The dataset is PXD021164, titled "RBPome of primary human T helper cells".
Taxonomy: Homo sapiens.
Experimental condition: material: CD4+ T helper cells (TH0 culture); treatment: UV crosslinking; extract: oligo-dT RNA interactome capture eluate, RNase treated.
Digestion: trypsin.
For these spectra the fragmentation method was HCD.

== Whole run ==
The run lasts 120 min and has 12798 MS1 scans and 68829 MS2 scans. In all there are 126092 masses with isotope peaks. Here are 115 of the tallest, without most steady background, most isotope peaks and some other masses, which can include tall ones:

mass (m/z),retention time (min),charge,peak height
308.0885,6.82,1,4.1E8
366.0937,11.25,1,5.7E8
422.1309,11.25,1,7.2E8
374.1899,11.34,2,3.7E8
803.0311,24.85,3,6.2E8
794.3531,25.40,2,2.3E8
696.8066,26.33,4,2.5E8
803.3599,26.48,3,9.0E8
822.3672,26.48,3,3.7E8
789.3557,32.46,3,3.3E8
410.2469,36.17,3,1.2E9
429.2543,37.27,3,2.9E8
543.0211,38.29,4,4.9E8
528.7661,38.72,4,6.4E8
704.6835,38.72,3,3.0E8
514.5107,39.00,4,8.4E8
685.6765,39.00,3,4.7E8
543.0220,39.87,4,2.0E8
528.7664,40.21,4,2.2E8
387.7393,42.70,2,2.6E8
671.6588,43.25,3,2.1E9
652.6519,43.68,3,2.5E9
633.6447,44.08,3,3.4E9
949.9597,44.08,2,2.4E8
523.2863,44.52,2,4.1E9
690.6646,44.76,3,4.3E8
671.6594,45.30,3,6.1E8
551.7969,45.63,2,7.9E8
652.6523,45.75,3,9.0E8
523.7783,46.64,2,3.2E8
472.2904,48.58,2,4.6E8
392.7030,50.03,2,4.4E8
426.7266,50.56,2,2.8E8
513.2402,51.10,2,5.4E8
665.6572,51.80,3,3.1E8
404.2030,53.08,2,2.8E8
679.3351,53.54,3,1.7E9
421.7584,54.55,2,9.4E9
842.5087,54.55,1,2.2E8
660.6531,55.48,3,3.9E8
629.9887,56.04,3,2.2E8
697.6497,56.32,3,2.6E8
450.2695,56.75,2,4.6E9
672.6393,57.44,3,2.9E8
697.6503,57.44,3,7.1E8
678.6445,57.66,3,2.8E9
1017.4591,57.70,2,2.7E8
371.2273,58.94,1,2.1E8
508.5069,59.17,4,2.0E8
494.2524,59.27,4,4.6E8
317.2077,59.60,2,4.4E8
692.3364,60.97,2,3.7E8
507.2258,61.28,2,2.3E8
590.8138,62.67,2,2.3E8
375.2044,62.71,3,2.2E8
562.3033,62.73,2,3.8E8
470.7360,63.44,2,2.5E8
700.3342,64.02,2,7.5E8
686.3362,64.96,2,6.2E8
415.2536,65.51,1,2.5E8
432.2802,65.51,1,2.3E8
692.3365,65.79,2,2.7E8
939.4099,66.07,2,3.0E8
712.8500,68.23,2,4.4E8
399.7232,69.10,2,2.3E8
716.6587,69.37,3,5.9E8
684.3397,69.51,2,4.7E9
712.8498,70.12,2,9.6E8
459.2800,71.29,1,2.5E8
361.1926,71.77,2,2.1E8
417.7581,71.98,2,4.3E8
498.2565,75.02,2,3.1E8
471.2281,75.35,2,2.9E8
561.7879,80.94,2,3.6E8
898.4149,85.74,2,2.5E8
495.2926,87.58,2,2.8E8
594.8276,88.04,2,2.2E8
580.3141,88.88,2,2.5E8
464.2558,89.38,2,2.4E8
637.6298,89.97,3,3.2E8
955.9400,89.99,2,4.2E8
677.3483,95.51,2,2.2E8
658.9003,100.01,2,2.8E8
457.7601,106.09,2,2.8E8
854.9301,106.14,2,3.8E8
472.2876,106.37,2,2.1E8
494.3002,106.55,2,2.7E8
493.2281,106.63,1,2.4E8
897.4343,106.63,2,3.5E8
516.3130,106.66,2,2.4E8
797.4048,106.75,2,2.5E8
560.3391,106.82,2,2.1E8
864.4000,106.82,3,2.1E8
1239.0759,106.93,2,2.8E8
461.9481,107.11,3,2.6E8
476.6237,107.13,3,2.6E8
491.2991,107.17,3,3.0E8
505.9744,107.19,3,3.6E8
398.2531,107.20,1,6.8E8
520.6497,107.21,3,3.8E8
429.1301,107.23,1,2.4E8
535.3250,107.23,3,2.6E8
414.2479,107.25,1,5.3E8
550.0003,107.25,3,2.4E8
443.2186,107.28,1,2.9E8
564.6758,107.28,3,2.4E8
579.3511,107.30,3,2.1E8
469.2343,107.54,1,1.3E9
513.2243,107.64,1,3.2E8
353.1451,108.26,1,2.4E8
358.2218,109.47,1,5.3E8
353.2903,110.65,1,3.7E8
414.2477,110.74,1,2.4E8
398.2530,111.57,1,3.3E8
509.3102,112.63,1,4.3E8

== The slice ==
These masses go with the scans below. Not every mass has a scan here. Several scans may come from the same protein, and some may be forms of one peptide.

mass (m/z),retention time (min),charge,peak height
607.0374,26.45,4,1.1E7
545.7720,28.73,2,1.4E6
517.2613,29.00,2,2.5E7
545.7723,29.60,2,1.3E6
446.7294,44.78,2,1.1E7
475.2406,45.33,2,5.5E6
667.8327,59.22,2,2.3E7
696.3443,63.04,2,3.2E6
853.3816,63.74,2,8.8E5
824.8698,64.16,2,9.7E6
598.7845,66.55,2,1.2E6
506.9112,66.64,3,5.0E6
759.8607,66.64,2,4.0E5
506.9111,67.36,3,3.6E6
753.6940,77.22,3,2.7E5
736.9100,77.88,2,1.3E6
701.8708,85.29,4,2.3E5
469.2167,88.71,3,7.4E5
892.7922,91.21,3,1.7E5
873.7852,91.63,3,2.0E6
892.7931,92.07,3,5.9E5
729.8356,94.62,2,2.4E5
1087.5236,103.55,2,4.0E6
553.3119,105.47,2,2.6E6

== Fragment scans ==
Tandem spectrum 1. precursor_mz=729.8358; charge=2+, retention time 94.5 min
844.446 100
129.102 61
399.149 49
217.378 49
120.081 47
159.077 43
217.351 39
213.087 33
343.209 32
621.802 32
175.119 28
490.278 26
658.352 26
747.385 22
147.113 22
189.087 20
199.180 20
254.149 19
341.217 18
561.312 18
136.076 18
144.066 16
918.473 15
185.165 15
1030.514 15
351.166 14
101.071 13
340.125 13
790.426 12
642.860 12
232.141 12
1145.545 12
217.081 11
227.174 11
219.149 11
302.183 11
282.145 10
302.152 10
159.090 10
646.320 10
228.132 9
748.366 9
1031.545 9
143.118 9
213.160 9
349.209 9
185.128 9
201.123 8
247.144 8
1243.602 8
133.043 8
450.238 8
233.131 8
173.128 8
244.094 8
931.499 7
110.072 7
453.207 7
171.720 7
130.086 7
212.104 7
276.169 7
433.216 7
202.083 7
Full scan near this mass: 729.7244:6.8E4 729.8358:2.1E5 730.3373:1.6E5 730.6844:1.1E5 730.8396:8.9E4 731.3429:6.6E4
Interpretation: DTPDE[+57.0215]PWAFPAR
Confidence in the match: leaning, 75%
Source protein: Staphylococcal nuclease domain-containing protein 1 (SND1, Q7KZF4), if the peptide is right
Identified fragments: imm(F) = 120.081; imm(W) = 159.090; y(1) = 175.119; a(2) = 189.087; b(2) = 217.081; y(3) = 343.209; PDE[+57.0215] internal = 399.149; y(4) = 490.278; y(5) = 561.312; y(10)++ = 621.802; y(6) = 747.385; y(7) = 844.446; y(8) = 1030.514; y(9) = 1145.545

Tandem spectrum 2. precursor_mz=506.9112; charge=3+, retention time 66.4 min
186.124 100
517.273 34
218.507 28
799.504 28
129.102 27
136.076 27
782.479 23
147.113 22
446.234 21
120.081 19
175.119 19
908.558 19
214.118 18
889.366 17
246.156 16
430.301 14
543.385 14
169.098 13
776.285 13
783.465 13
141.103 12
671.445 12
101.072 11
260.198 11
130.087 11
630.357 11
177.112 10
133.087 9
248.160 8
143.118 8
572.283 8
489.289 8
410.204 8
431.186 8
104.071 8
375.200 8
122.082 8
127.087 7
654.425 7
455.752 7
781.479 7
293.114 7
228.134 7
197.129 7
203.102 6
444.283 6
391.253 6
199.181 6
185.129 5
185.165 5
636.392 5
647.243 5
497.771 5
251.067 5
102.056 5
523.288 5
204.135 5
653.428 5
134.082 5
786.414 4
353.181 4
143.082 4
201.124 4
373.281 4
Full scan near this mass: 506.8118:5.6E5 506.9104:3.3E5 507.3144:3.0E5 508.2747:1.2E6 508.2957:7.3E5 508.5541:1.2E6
Interpretation: SSH[+57.0215]YDELLAAEAR
Confidence in the match: tentative, 40%
Could also be: [+57.0215]-SSHYDELLAAEAR [doubtful, 20%]; SSHYD[+57.0215]ELLAAEAR [doubtful, 10%]
Source protein: Staphylococcal nuclease domain-containing protein 1 (SND1, Q7KZF4), if the peptide is right
Identified fragments under the best match: imm(E) = 102.056; imm(Y) = 136.076; y(1) = 175.119; y(2) = 246.156; y(3) = 375.200; y(4) = 446.234; y(5) = 517.273; y(6) = 630.357; b(5) = 647.243; b(6) = 776.285; b(7) = 889.366

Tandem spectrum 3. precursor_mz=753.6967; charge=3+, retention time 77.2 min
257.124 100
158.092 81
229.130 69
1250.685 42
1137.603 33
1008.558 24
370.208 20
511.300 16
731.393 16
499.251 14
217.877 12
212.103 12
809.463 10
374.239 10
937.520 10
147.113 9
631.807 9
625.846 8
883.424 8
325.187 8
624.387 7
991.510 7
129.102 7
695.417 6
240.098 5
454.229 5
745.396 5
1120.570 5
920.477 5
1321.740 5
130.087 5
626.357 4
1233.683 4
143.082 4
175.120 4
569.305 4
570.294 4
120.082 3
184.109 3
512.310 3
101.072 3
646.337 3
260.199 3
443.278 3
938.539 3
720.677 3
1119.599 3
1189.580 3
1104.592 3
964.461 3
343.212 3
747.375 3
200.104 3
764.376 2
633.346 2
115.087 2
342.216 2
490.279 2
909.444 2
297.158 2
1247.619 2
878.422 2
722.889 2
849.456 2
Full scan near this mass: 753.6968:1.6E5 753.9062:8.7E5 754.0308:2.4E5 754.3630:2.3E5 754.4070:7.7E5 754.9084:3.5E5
Interpretation: unassigned

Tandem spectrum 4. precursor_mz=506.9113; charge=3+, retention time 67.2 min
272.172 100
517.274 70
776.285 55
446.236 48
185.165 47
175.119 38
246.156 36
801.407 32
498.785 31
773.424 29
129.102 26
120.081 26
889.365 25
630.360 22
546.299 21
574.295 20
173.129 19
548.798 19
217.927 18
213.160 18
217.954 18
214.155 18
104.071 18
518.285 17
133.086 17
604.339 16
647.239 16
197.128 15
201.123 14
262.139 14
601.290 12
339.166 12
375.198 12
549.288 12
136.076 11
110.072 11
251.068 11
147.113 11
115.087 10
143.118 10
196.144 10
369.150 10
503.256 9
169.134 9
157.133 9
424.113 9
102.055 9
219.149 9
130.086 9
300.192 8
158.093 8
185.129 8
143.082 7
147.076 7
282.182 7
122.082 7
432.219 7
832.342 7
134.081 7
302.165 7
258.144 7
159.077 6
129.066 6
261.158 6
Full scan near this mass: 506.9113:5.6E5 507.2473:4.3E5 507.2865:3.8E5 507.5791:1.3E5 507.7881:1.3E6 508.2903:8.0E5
Interpretation: SSH[+57.0215]YDELLAAEAR
Confidence in the match: tentative, 40%
Could also be: [+57.0215]-SSHYDELLAAEAR [doubtful, 30%]
Source protein: Staphylococcal nuclease domain-containing protein 1 (SND1, Q7KZF4), if the peptide is right
Identified fragments under the best match: imm(E) = 102.055; imm(H) = 110.072; imm(Y) = 136.076; a(2) = 147.076; y(1)-NH3 = 158.093; y(1) = 175.119; y(2) = 246.156; b(3) = 369.150; y(3) = 375.198; y(4) = 446.236; y(5) = 517.274; y(6) = 630.360; b(5) = 647.239; b(6) = 776.285; b(7) = 889.365

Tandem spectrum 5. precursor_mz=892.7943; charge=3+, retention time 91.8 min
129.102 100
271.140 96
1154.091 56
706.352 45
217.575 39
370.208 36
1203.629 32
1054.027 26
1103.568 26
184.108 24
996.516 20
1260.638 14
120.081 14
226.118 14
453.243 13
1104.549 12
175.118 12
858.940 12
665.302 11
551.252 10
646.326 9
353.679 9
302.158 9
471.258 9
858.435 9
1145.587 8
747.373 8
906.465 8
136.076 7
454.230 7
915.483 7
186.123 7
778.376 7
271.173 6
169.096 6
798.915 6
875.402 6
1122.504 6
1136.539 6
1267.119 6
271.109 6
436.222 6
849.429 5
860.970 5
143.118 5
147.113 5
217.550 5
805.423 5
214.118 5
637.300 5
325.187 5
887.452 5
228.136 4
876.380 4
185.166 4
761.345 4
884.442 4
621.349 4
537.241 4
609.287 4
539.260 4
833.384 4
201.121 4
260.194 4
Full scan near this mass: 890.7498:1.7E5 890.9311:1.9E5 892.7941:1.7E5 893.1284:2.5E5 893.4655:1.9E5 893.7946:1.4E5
Interpretation: [+57.0215]-VNVTVDYIRPASPATETVPAFSER
Confidence in the match: fairly confident, 85%
Source protein: Staphylococcal nuclease domain-containing protein 1 (SND1, Q7KZF4)
Identified fragments: imm(F) = 120.081; a(1) = 129.102; imm(Y) = 136.076; PA internal = 169.096; y(1) = 175.118; NV-CO internal = 186.123; NV internal = 214.118; b(2) = 271.140; y(6)++ = 353.679; b(3) = 370.208; b(4)-H2O = 453.243; b(4)-NH3 = 454.230; b(4) = 471.258; y(6) = 706.352; y(7) = 805.423; y(16)-H2O++ = 849.429; y(16)++ = 858.435; y(16)++ iso1 = 858.940; y(8) = 906.465; y(18)++ = 996.516; y(19)++ = 1054.027; y(20)++ = 1103.568; y(10) = 1136.539; y(21)-NH3++ = 1145.587; y(21)++ = 1154.091; y(22)++ = 1203.629; y(23)++ = 1260.638

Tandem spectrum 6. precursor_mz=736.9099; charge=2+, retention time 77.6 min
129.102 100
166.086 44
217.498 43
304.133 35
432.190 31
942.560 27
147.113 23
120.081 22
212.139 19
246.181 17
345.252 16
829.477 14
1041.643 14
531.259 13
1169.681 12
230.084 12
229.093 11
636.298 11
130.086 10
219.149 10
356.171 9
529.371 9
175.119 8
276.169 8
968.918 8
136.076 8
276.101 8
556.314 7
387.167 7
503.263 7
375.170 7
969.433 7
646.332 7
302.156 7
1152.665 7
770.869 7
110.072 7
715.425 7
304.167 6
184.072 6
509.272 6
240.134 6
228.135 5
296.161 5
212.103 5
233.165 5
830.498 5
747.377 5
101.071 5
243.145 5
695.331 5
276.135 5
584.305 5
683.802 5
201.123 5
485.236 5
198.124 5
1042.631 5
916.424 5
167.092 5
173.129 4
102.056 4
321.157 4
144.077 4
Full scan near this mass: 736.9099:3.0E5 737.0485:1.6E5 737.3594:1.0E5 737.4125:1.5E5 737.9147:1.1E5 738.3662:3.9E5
Interpretation: [+57.0215]-VM[+15.9949]QVLNADAIVVK
Confidence in the match: fairly confident, 85%
Source protein: Staphylococcal nuclease domain-containing protein 1 (SND1, Q7KZF4)
Identified fragments: imm(Q) = 101.071; a(1) = 129.102; y(1)-NH3 = 130.086; y(1) = 147.113; QV internal = 228.135; b(2)-CH4SO = 240.134; y(2) = 246.181; M[+15.9949]Q internal = 276.101; a(2) = 276.135; b(2) = 304.133; y(3) = 345.252; M[+15.9949]QV internal = 375.170; b(3) = 432.190; a(4) = 503.263; y(5) = 529.371; b(4) = 531.259; y(8) = 829.477; y(9) = 942.560; y(11)-NH3 = 1152.665; y(11) = 1169.681

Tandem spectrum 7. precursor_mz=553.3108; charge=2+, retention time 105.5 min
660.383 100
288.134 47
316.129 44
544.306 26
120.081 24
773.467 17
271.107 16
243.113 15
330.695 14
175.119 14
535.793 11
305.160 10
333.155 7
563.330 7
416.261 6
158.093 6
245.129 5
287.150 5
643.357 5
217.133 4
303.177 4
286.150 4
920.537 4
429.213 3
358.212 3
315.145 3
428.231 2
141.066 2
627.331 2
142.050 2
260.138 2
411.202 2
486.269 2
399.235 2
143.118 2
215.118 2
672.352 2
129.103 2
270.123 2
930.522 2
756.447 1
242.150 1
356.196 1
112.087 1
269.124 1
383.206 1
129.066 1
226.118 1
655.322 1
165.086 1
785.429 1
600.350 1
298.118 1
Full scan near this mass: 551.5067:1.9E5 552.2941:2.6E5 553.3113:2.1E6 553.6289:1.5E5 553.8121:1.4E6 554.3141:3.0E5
Interpretation: [+57.0215]-QFLPFLQR
Confidence in the match: tentative, 55%
Source protein: Staphylococcal nuclease domain-containing protein 1 (SND1, Q7KZF4), if the peptide is right
Identified fragments: imm(R-NH3) = 112.087; imm(F) = 120.081; a(1) = 158.093; y(1) = 175.119; PF-CO internal = 217.133; LQ internal = 242.150; PF internal = 245.129; y(2)-NH3 = 286.150; y(2) = 303.177; a(2) = 305.160; b(2)-H2O = 315.145; b(2)-NH3 = 316.129; y(5)++ = 330.695; b(2) = 333.155; FLP internal = 358.212; y(3)-NH3 = 399.235; y(3) = 416.261; b(3)-H2O = 428.231; b(3)-NH3 = 429.213; PFLQ internal = 486.269; p-H2O++ = 544.306; y(4) = 563.330; y(5)-NH3 = 643.357; y(5) = 660.383; b(5)-H2O = 672.352; y(6)-NH3 = 756.447; y(6) = 773.467; b(6)-H2O = 785.429; y(7) = 920.537

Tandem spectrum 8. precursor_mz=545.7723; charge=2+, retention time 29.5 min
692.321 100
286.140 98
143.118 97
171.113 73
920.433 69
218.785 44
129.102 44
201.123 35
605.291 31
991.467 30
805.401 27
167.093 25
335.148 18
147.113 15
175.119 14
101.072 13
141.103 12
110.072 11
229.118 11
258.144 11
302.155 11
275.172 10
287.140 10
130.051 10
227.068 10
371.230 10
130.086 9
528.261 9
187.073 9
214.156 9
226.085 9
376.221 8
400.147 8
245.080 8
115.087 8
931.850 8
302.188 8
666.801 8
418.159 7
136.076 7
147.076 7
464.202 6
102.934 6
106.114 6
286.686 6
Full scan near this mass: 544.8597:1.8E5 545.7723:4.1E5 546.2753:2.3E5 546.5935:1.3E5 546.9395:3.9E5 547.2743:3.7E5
Interpretation: VADISGD[+57.0215]TQK
Confidence in the match: leaning, 75%
Source protein: Staphylococcal nuclease domain-containing protein 1 (SND1, Q7KZF4), if the peptide is right
Identified fragments: imm(Q) = 101.072; y(1)-H2O = 129.102; y(1)-NH3 = 130.086; a(2) = 143.118; y(1) = 147.113; b(2) = 171.113; AD internal = 187.073; IS internal = 201.123; DI internal = 229.118; a(3) = 258.144; y(2) = 275.172; b(3) = 286.140; y(3) = 376.221; SGD[+57.0215]T internal = 418.159; y(5) = 605.291; y(6) = 692.321; y(7) = 805.401; y(8) = 920.433; y(9) = 991.467

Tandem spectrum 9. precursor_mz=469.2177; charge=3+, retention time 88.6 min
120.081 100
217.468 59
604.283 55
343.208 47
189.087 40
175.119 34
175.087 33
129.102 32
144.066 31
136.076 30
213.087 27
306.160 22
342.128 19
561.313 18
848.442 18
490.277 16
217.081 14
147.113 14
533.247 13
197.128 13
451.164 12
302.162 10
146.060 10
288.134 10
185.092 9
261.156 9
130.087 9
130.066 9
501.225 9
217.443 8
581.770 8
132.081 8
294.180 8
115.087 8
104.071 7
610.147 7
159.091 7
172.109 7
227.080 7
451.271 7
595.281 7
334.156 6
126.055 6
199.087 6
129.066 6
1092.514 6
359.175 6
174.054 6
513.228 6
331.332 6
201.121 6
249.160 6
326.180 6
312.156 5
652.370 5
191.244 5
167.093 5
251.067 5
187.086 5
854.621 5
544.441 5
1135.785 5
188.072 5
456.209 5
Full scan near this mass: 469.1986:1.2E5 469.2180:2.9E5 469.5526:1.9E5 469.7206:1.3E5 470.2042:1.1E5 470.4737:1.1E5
Interpretation: DTPDEPW[+3.9949]AFPAR
Confidence in the match: fairly confident, 85%
Source protein: Staphylococcal nuclease domain-containing protein 1 (SND1, Q7KZF4)
Identified fragments: imm(F) = 120.081; imm(W) = 159.091; y(3)++ = 172.109; y(1) = 175.119; a(2) = 189.087; b(2) = 217.081; y(3)-NH3 = 326.180; PDE internal = 342.128; y(3) = 343.208; y(4) = 490.277; y(5) = 561.313; y(10)++ = 595.281; y(7) = 848.442; y(9) = 1092.514

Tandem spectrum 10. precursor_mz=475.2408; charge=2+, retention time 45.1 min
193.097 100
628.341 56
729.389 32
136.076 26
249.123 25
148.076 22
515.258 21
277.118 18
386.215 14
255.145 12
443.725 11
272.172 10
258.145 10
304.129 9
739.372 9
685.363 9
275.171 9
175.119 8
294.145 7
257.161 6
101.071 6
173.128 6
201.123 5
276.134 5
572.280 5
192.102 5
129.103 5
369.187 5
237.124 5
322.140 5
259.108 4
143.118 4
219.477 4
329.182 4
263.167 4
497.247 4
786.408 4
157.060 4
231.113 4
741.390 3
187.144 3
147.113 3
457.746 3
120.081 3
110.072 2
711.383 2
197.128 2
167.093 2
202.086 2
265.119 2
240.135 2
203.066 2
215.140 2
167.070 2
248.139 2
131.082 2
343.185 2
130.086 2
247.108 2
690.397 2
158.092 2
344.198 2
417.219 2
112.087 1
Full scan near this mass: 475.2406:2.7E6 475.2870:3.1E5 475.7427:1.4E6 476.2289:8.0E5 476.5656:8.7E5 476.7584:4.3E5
Interpretation: [+57.0215]-YTIENPR
Confidence in the match: leaning, 75%
Source protein: Staphylococcal nuclease domain-containing protein 1 (SND1, Q7KZF4), if the peptide is right
Identified fragments: imm(R-NH3) = 112.087; imm(Y) = 136.076; y(1)-NH3 = 158.092; y(1) = 175.119; TI-CO internal = 187.144; a(1) = 193.097; TI-H2O internal = 197.128; TI internal = 215.140; y(2)-NH3 = 255.145; y(2) = 272.172; a(2) = 294.145; b(2)-H2O = 304.129; b(2) = 322.140; y(3)-NH3 = 369.187; y(3) = 386.215; y(4)-H2O = 497.247; y(4) = 515.258; y(5) = 628.341; y(6)-H2O = 711.383; y(6) = 729.389

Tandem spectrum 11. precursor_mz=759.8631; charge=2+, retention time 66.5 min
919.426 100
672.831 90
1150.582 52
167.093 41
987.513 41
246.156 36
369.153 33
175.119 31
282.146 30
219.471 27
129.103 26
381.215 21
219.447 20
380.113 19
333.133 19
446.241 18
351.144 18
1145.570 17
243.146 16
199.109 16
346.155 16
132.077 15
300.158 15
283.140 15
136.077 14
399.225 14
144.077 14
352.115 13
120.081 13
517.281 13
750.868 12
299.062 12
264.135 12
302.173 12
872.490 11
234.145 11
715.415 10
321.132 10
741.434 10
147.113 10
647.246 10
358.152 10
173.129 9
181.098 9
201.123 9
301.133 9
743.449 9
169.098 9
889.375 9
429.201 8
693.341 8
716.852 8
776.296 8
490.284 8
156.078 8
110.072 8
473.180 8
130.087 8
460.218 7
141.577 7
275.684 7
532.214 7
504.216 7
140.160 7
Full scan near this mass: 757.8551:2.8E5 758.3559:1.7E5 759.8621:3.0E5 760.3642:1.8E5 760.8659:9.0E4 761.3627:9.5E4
Interpretation: SSH[+57.0215]YDELLAAEAR
Confidence in the match: leaning, 75%
Source protein: Staphylococcal nuclease domain-containing protein 1 (SND1, Q7KZF4), if the peptide is right
Identified fragments: imm(H) = 110.072; imm(Y) = 136.077; y(1) = 175.119; y(2) = 246.156; b(3)-H2O = 351.144; b(3) = 369.153; y(4)-NH3 = 429.201; y(4) = 446.241; H[+57.0215]YD internal = 473.180; y(5) = 517.281; b(4) = 532.214; b(5) = 647.246; y(11)++ = 672.831; y(7) = 743.449; p-H2O++ = 750.868; b(6) = 776.296; y(8) = 872.490; b(7) = 889.375; y(9) = 987.513; y(10) = 1150.582

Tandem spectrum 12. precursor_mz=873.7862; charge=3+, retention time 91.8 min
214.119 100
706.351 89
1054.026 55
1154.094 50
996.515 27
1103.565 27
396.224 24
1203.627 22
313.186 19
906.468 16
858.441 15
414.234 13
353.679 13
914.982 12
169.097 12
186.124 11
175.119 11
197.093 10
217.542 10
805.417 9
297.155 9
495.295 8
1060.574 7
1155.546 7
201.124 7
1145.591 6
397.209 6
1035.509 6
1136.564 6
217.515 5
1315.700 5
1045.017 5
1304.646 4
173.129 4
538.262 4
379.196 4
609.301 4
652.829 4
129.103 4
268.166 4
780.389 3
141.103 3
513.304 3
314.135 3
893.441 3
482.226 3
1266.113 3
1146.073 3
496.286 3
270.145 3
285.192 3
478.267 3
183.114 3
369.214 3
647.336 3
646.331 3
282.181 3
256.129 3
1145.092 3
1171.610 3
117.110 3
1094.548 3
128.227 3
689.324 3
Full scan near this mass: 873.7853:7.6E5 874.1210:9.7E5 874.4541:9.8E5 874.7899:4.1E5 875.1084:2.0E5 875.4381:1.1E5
Against scan 5, this peptide measures about 57.02 Da lighter. The peaks in common include that scan's y(8), y(10), y(16)++, y(18)++, y(19)++, y(20)++, y(21)++ and y(22)++. Moved by the same mass: that scan's b(2) to 214.119, b(3) to 313.186, b(4) to 414.234.
Interpretation: VNVTVDYIRPASPATETVPAFSER
Confidence in the match: confident, 99%
Source protein: Staphylococcal nuclease domain-containing protein 1 (SND1, Q7KZF4)
Identified fragments: PA-CO internal = 141.103; PA internal = 169.097; VT-CO internal = 173.129; y(1) = 175.119; VT-H2O internal = 183.114; a(2) = 186.124; b(2)-NH3 = 197.093; VT internal = 201.124; b(2) = 214.119; PAS internal = 256.129; VPA internal = 268.166; PAT internal = 270.145; a(3) = 285.192; b(3) = 313.186; y(6)++ = 353.679; TVPA internal = 369.214; b(4)-H2O = 396.224; b(4)-NH3 = 397.209; b(4) = 414.234; b(5)-H2O = 495.295; b(5) = 513.304; y(4) = 538.262; y(5) = 609.301; y(12)++ = 652.829; y(6)-NH3 = 689.324; y(6) = 706.351; y(15)++ = 780.389; y(7) = 805.417; y(16)++ = 858.441; y(8) = 906.468; y(17)++ = 914.982; y(18)++ = 996.515; y(9) = 1035.509; y(19)-H2O++ = 1045.017; y(19)++ = 1054.026; b(9) = 1060.574; y(20)-H2O++ = 1094.548; y(20)++ = 1103.565; y(10) = 1136.564; y(21)-H2O++ = 1145.092; y(21)-H2O++ iso1 = 1145.591; y(21)++ = 1154.094; y(22)++ = 1203.627; y(12) = 1304.646; b(12) = 1315.700

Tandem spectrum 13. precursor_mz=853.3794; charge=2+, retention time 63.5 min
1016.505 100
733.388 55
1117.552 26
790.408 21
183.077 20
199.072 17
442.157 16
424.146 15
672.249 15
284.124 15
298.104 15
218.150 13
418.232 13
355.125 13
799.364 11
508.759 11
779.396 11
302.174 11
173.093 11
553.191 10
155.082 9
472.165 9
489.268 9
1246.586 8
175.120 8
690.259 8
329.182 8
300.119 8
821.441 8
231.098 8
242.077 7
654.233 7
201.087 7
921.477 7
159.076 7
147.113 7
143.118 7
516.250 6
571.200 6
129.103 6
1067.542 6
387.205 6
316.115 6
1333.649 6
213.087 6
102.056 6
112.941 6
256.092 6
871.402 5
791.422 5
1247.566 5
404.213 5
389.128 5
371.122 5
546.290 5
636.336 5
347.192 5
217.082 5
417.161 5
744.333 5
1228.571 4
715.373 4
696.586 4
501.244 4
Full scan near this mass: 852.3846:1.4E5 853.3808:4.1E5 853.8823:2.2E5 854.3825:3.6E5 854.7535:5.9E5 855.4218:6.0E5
Interpretation: EADGSETPE[+57.0215]PFAAEAK
Confidence in the match: leaning, 75%
Source protein: Staphylococcal nuclease domain-containing protein 1 (SND1, Q7KZF4), if the peptide is right
Identified fragments: a(1) = 102.056; y(1)-H2O = 129.103; y(1) = 147.113; a(2) = 173.093; b(2)-H2O = 183.077; SE-H2O internal = 199.072; b(2) = 201.087; ET-H2O internal = 213.087; SE internal = 217.082; y(2) = 218.150; ET internal = 231.098; PE[+57.0215] internal = 284.124; b(3)-H2O = 298.104; b(3) = 316.115; y(3)-H2O = 329.182; y(3) = 347.192; b(4)-H2O = 355.125; PFAA internal = 387.205; DGSE internal = 389.128; y(4) = 418.232; b(5)-H2O = 442.157; y(5) = 489.268; y(9)++ = 508.759; PFAAE internal = 516.250; b(6)-H2O = 571.200; y(6) = 636.336; b(7)-H2O = 672.249; b(7) = 690.259; y(7)-H2O = 715.373; y(7) = 733.388; y(14)-H2O++ = 744.333; y(9) = 1016.505; y(10) = 1117.552; y(11) = 1246.586

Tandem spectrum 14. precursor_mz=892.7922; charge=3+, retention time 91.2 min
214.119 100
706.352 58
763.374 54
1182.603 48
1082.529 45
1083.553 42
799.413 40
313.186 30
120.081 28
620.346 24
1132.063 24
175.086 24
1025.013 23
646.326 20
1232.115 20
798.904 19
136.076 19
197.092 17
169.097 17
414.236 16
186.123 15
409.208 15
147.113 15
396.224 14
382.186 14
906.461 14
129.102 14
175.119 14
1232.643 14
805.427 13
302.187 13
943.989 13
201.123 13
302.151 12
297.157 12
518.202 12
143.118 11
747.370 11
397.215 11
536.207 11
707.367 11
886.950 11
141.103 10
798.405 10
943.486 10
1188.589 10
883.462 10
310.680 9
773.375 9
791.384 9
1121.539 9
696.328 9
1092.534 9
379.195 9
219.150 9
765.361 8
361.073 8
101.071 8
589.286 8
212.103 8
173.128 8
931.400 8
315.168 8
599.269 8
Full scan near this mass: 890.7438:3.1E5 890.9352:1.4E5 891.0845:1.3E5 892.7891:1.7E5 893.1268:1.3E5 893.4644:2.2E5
The same precursor as scan 5. A modification may sit on another residue here, which would move the fragments between the two sites. Recurring here: that scan's y(1), y(6), y(7) and y(8).
Interpretation: VNVTVDYIRPASPATE[+57.0215]TVPAFSER
Confidence in the match: fairly confident, 90%
Source protein: Staphylococcal nuclease domain-containing protein 1 (SND1, Q7KZF4)
Identified fragments: imm(F) = 120.081; imm(Y) = 136.076; PA-CO internal = 141.103; PA internal = 169.097; VT-CO internal = 173.128; y(1) = 175.119; a(2) = 186.123; b(2)-NH3 = 197.092; VT internal = 201.123; b(2) = 214.119; NVT-H2O internal = 297.157; b(3) = 313.186; NVT internal = 315.168; b(4)-H2O = 396.224; b(4)-NH3 = 397.215; b(4) = 414.236; y(6) = 706.352; b(7)-H2O = 773.375; b(7) = 791.384; y(7) = 805.427; y(16)++ = 886.950; y(8) = 906.461; y(17)++ = 943.486; y(17)++ iso1 = 943.989; y(18)++ = 1025.013; y(19)++ = 1082.529; y(9) = 1092.534; y(20)++ = 1132.063; y(21)++ = 1182.603; y(22)++ = 1232.115

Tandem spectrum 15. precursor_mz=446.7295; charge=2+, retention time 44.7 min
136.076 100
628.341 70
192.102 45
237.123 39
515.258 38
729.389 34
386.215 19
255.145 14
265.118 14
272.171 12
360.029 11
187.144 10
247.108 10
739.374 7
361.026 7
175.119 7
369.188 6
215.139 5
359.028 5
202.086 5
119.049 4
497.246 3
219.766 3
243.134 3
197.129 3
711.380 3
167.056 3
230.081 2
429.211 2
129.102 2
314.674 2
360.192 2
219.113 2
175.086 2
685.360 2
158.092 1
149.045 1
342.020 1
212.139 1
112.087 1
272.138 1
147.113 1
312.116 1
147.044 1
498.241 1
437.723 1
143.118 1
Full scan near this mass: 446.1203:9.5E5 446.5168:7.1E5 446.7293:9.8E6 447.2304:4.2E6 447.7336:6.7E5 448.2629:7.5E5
Interpretation: YTIENPR
Confidence in the match: confident, 99%
Source protein: Staphylococcal nuclease domain-containing protein 1 (SND1, Q7KZF4)
Identified fragments: imm(R-NH3) = 112.087; imm(Y) = 136.076; y(1)-NH3 = 158.092; y(1) = 175.119; TI-CO internal = 187.144; TI-H2O internal = 197.129; TI internal = 215.139; a(2) = 237.123; IE internal = 243.134; b(2)-H2O = 247.108; y(2)-NH3 = 255.145; b(2) = 265.118; y(2) = 272.171; y(5)++ = 314.674; b(3)-H2O = 360.192; y(3)-NH3 = 369.188; y(3) = 386.215; p-H2O++ = 437.723; y(4)-H2O = 497.246; y(4) = 515.258; y(5) = 628.341; y(6)-H2O = 711.380; y(6) = 729.389

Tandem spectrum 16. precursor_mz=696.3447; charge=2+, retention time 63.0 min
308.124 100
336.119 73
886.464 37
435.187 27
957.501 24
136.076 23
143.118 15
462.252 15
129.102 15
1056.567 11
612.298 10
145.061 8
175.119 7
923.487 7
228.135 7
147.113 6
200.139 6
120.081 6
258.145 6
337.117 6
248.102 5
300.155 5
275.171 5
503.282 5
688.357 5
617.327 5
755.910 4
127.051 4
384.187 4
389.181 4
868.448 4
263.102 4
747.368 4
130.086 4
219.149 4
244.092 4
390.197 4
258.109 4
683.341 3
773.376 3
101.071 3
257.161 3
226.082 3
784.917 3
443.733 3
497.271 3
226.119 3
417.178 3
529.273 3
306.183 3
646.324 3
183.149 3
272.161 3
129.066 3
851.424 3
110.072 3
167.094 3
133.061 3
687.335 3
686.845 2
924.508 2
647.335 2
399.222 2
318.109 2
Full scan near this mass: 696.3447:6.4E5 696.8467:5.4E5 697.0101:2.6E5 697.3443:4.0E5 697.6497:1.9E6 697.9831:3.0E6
Interpretation: [+57.0215]-DYVAPTANLDQK
Confidence in the match: doubtful, 35%
Could also be: D[+57.0215]YVAPTANLDQK [doubtful, 35%]
Source protein: Staphylococcal nuclease domain-containing protein 1 (SND1, Q7KZF4), if the peptide is right
Identified fragments under the best match: imm(Q) = 101.071; y(1)-H2O = 129.102; y(1)-NH3 = 130.086; imm(Y) = 136.076; a(1) = 145.061; y(1) = 147.113; NL-CO internal = 200.139; NL internal = 228.135; DQ internal = 244.092; y(2)-H2O = 257.161; y(2)-NH3 = 258.145; y(2) = 275.171; a(2) = 308.124; b(2)-H2O = 318.109; b(2) = 336.119; PTAN internal = 384.187; y(3) = 390.197; b(3)-H2O = 417.178; b(3) = 435.187; y(8)++ = 443.733; PTANL internal = 497.271; y(4) = 503.282; PTANLD internal = 612.298; y(5) = 617.327; p-H2O++ = 687.335; y(6) = 688.357; y(8)-H2O = 868.448; y(8) = 886.464; y(9) = 957.501; y(10) = 1056.567

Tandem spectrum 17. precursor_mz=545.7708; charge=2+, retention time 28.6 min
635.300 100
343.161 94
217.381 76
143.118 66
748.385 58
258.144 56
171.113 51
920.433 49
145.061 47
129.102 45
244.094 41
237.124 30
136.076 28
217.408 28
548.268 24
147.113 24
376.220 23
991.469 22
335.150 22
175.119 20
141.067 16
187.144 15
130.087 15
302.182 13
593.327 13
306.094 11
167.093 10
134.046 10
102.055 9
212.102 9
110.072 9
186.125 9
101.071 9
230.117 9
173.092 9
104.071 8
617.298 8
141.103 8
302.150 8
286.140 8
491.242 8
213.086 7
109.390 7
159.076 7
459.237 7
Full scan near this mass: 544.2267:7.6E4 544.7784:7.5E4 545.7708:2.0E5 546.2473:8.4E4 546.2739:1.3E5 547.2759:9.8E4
Interpretation: VAD[+57.0215]ISGDTQK
Confidence in the match: fairly confident, 90%
Source protein: Staphylococcal nuclease domain-containing protein 1 (SND1, Q7KZF4)
Identified fragments: imm(Q) = 101.071; y(1)-H2O = 129.102; y(1)-NH3 = 130.087; a(2) = 143.118; SG internal = 145.061; y(1) = 147.113; b(2) = 171.113; AD[+57.0215] internal = 244.094; y(2)-NH3 = 258.144; D[+57.0215]I internal = 286.140; b(3) = 343.161; y(3) = 376.220; y(4) = 491.242; y(5) = 548.268; y(6) = 635.300; y(7) = 748.385; y(8) = 920.433; y(9) = 991.469

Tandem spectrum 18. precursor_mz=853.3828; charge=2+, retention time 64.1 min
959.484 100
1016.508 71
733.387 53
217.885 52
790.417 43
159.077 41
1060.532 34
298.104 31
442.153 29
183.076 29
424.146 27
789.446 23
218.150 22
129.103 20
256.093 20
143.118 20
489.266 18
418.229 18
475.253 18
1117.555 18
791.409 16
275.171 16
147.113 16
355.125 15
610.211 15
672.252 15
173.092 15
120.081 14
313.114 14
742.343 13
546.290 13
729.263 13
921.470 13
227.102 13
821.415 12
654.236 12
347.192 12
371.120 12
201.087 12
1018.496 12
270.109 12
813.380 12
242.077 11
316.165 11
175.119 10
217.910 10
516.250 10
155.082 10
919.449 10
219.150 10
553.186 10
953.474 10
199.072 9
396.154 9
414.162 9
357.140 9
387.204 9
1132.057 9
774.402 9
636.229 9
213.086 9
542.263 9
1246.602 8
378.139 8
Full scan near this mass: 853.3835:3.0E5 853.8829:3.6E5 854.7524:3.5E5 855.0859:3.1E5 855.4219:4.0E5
Interpretation: EADGSETPE[+57.0215]PFAAEAK
Confidence in the match: tentative, 60%
Could also be: EADGSE[+57.0215]TPEPFAAEAK [doubtful, 10%]
Source protein: Staphylococcal nuclease domain-containing protein 1 (SND1, Q7KZF4), if the peptide is right
Identified fragments under the best match: imm(F) = 120.081; y(1)-H2O = 129.103; y(1) = 147.113; a(2) = 173.092; b(2)-H2O = 183.076; b(2) = 201.087; y(2) = 218.150; b(3)-H2O = 298.104; PFA internal = 316.165; y(3) = 347.192; b(4)-H2O = 355.125; PFAA internal = 387.204; y(4) = 418.229; b(5)-H2O = 442.153; y(5) = 489.266; b(7)-H2O = 672.252; y(7) = 733.387; y(8) = 919.449; y(9) = 1016.508; y(10) = 1117.555; y(11) = 1246.602

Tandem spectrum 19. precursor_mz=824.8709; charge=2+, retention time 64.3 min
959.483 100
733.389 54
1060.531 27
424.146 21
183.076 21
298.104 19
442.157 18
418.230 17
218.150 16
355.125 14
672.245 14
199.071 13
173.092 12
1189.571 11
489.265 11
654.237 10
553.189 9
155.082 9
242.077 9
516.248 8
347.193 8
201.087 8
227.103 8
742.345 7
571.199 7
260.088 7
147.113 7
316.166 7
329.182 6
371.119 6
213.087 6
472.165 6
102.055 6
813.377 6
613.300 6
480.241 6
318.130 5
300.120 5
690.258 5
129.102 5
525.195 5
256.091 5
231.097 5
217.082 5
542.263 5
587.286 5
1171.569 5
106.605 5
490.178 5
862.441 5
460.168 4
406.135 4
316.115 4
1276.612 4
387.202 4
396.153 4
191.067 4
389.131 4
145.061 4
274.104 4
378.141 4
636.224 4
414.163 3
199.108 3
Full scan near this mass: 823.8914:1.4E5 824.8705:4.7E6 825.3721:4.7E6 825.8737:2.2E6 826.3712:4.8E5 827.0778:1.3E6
Interpretation: EADGSETPEPFAAEAK
Confidence in the match: confident, 99%
Source protein: Staphylococcal nuclease domain-containing protein 1 (SND1, Q7KZF4)
Identified fragments: a(1) = 102.055; y(1)-H2O = 129.102; GS internal = 145.061; y(1) = 147.113; a(2) = 173.092; b(2)-H2O = 183.076; SE-H2O internal = 199.071; TP internal = 199.108; b(2) = 201.087; ET-H2O internal = 213.087; SE internal = 217.082; y(2) = 218.150; PE internal = 227.103; ET internal = 231.097; DGS-H2O internal = 242.077; GSE-H2O internal = 256.091; DGS internal = 260.088; GSE internal = 274.104; b(3)-H2O = 298.104; SET-H2O internal = 300.120; b(3) = 316.115; PFA internal = 316.166; SET internal = 318.130; y(3)-H2O = 329.182; y(3) = 347.193; b(4)-H2O = 355.125; PFAA internal = 387.202; DGSE internal = 389.131; y(4) = 418.230; b(5)-H2O = 442.157; b(5) = 460.168; y(9)++ = 480.241; y(5) = 489.265; PFAAE internal = 516.248; PEPFA internal = 542.263; b(6)-H2O = 571.199; PFAAEA internal = 587.286; PEPFAA internal = 613.300; b(7)-H2O = 672.245; b(7) = 690.258; y(7) = 733.389; y(9) = 959.483; y(10) = 1060.531; y(11)-H2O = 1171.569; y(11) = 1189.571; y(12) = 1276.612

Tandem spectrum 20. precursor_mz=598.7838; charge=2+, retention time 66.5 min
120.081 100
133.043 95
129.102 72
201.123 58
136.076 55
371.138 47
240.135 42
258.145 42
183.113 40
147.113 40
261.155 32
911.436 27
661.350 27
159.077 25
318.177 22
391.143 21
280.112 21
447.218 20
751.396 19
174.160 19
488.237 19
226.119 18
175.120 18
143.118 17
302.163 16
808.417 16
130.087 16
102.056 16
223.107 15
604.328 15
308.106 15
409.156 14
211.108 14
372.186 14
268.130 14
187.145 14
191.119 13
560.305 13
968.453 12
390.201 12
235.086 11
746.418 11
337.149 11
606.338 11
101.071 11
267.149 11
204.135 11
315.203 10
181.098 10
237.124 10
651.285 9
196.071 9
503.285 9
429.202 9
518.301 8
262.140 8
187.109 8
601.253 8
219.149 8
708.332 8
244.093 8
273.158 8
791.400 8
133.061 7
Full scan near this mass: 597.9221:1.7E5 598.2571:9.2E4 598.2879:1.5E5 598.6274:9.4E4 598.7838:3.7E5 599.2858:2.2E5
Interpretation: EVC[+57.0215]FTIE[+57.0215]NK
Confidence in the match: leaning, 70%
Source protein: Staphylococcal nuclease domain-containing protein 1 (SND1, Q7KZF4), if the peptide is right
Identified fragments: a(1) = 102.056; imm(F) = 120.081; y(1)-H2O = 129.102; y(1)-NH3 = 130.087; imm(C(cam)) = 133.043; y(1) = 147.113; a(2) = 201.123; b(2)-H2O = 211.108; y(2) = 261.155; b(3)-H2O = 371.138; C[+57.0215]FT-H2O internal = 391.143; C[+57.0215]FT internal = 409.156; y(3)-H2O = 429.202; y(3) = 447.218; y(4) = 560.305; y(5) = 661.350; y(6)-NH3 = 791.400; y(6) = 808.417; y(7) = 968.453

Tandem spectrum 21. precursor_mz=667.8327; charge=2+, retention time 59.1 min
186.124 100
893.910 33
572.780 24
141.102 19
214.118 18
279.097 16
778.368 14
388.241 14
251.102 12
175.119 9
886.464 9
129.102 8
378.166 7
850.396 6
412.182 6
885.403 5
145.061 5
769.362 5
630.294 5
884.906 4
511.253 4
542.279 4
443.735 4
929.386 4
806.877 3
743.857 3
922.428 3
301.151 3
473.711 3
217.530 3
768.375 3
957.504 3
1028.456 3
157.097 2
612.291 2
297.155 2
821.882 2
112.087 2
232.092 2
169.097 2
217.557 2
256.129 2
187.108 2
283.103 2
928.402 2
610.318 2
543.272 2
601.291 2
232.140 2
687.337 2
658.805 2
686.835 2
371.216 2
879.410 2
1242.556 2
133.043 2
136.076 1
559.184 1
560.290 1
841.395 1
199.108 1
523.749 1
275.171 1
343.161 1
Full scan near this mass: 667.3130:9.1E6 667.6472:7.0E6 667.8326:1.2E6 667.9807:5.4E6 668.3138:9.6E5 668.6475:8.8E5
Interpretation: DYVAPTANLDQK
Confidence in the match: fairly confident, 90%
Source protein: Staphylococcal nuclease domain-containing protein 1 (SND1, Q7KZF4)
Identified fragments: y(1)-H2O = 129.102; imm(Y) = 136.076; a(2) = 251.102; y(2) = 275.171; b(2) = 279.097; b(3) = 378.166; y(8)++ = 443.735; y(11)++ = 610.318; y(8) = 886.464; y(9) = 957.504

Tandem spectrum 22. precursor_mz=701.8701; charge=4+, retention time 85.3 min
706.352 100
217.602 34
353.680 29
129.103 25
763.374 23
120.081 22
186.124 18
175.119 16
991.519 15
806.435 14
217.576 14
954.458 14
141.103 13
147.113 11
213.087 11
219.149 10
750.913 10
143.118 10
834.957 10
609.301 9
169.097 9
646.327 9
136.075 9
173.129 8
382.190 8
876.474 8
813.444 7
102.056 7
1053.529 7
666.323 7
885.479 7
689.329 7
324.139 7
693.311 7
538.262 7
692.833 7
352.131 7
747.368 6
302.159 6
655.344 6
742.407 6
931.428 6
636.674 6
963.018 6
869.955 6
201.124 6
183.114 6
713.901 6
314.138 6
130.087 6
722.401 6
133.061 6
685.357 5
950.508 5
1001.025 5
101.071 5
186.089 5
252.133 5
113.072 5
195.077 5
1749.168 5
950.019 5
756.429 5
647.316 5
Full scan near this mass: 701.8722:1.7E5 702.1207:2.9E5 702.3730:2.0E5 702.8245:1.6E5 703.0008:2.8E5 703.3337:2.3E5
Interpretation: [+57.0215]-KVNVTVDYIRPASPATETVPAFSER
Confidence in the match: doubtful, 20%
Could also be: KVNVTVD[+57.0215]YIRPASPATETVPAFSER [doubtful, 5%]
Source protein: Staphylococcal nuclease domain-containing protein 1 (SND1, Q7KZF4), if the peptide is right
Identified fragments under the best match: imm(E) = 102.056; imm(F) = 120.081; imm(Y) = 136.075; PA-CO internal = 141.103; PA internal = 169.097; VT-CO internal = 173.129; y(1) = 175.119; VT-H2O internal = 183.114; b(1) = 186.124; VT internal = 201.124; y(6)++ = 353.680; y(4) = 538.262; y(5) = 609.301; y(6)-NH3 = 689.329; y(6) = 706.352; b(13)-NH3++ = 742.407; b(13)++ = 750.913; b(7) = 813.444; b(15)++ = 834.957; b(16)-H2O++ = 876.474; b(16)++ = 885.479; b(18)-H2O++ = 991.519

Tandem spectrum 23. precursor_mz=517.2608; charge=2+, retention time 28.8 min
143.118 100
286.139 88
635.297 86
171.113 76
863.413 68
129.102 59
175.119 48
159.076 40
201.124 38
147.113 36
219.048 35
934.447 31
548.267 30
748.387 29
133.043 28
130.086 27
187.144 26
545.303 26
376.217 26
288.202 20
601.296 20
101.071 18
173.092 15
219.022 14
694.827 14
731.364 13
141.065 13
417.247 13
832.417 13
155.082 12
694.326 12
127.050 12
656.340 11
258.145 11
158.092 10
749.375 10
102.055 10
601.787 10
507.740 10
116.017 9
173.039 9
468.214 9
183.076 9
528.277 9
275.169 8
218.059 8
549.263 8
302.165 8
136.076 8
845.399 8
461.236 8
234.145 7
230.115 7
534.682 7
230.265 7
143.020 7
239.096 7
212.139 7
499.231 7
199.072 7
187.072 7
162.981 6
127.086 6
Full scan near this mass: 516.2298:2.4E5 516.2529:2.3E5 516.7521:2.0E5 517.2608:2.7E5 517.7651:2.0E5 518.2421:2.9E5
Relative to scan 17, this peptide measures about 57.02 Da lighter. Recurring here: scan 17's b(2), y(1), y(3), y(5), y(6) and y(7). Shifted by that mass: scan 17's b(3) to 286.139, y(8) to 863.413, y(9) to 934.447.
Interpretation: VADISGDTQK
Confidence in the match: confident, 99%
Source protein: Staphylococcal nuclease domain-containing protein 1 (SND1, Q7KZF4)
Identified fragments: imm(Q) = 101.071; y(1)-H2O = 129.102; y(1)-NH3 = 130.086; a(2) = 143.118; y(1) = 147.113; AD-CO internal = 159.076; b(2) = 171.113; AD internal = 187.072; IS internal = 201.124; TQ internal = 230.115; a(3) = 258.145; y(2) = 275.169; b(3) = 286.139; y(3) = 376.217; y(5) = 548.267; y(6) = 635.297; y(7)-NH3 = 731.364; y(7) = 748.387; y(8)-H2O = 845.399; y(8) = 863.413; y(9) = 934.447

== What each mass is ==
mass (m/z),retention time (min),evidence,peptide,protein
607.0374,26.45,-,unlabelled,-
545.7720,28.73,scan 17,VAD[+57.0215]ISGDTQK,SND1
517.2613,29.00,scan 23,VADISGDTQK,SND1
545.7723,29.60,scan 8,VADISGD[+57.0215]TQK (uncertain),"SND1, if the peptide is right"
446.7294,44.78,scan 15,YTIENPR,SND1
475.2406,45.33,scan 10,[+57.0215]-YTIENPR (uncertain),"SND1, if the peptide is right"
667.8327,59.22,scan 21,DYVAPTANLDQK,SND1
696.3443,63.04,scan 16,[+57.0215]-DYVAPTANLDQK (only a guess),"SND1, if the peptide is right"
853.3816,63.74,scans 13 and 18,EADGSETPE[+57.0215]PFAAEAK (uncertain),"SND1, if the peptide is right"
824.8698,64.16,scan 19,EADGSETPEPFAAEAK,SND1
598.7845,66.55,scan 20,EVC[+57.0215]FTIE[+57.0215]NK (uncertain),"SND1, if the peptide is right"
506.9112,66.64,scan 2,SSH[+57.0215]YDELLAAEAR (only a guess),"SND1, if the peptide is right"
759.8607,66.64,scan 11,SSH[+57.0215]YDELLAAEAR (uncertain),"SND1, if the peptide is right"
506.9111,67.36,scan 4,SSH[+57.0215]YDELLAAEAR (only a guess),"SND1, if the peptide is right"
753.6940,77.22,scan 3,unlabelled,-
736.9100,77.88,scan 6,[+57.0215]-VM[+15.9949]QVLNADAIVVK,SND1
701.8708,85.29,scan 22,[+57.0215]-KVNVTVDYIRPASPATETVPAFSER (only a guess),"SND1, if the peptide is right"
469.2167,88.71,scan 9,DTPDEPW[+3.9949]AFPAR,SND1
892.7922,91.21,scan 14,VNVTVDYIRPASPATE[+57.0215]TVPAFSER,SND1
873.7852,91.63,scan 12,VNVTVDYIRPASPATETVPAFSER,SND1
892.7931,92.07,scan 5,[+57.0215]-VNVTVDYIRPASPATETVPAFSER,SND1
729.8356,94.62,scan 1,DTPDE[+57.0215]PWAFPAR (uncertain),"SND1, if the peptide is right"
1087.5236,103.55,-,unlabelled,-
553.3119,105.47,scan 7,[+57.0215]-QFLPFLQR (uncertain),"SND1, if the peptide is right"

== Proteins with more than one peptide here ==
- Scans 5, 6, 9, 12, 14, 15, 17, 19, 21 and 23: 7 peptides of Staphylococcal nuclease domain-containing protein 1 (SND1, Q7KZF4). These scans cover residues 72-83, 178-184, 234-249, 328-339, 347-359, 415-438 and 504-513 of its 910 residues. Scans 1, 2, 4, 7, 8, 10, 11, 13, 16, 18, 20 and 22 may belong here too.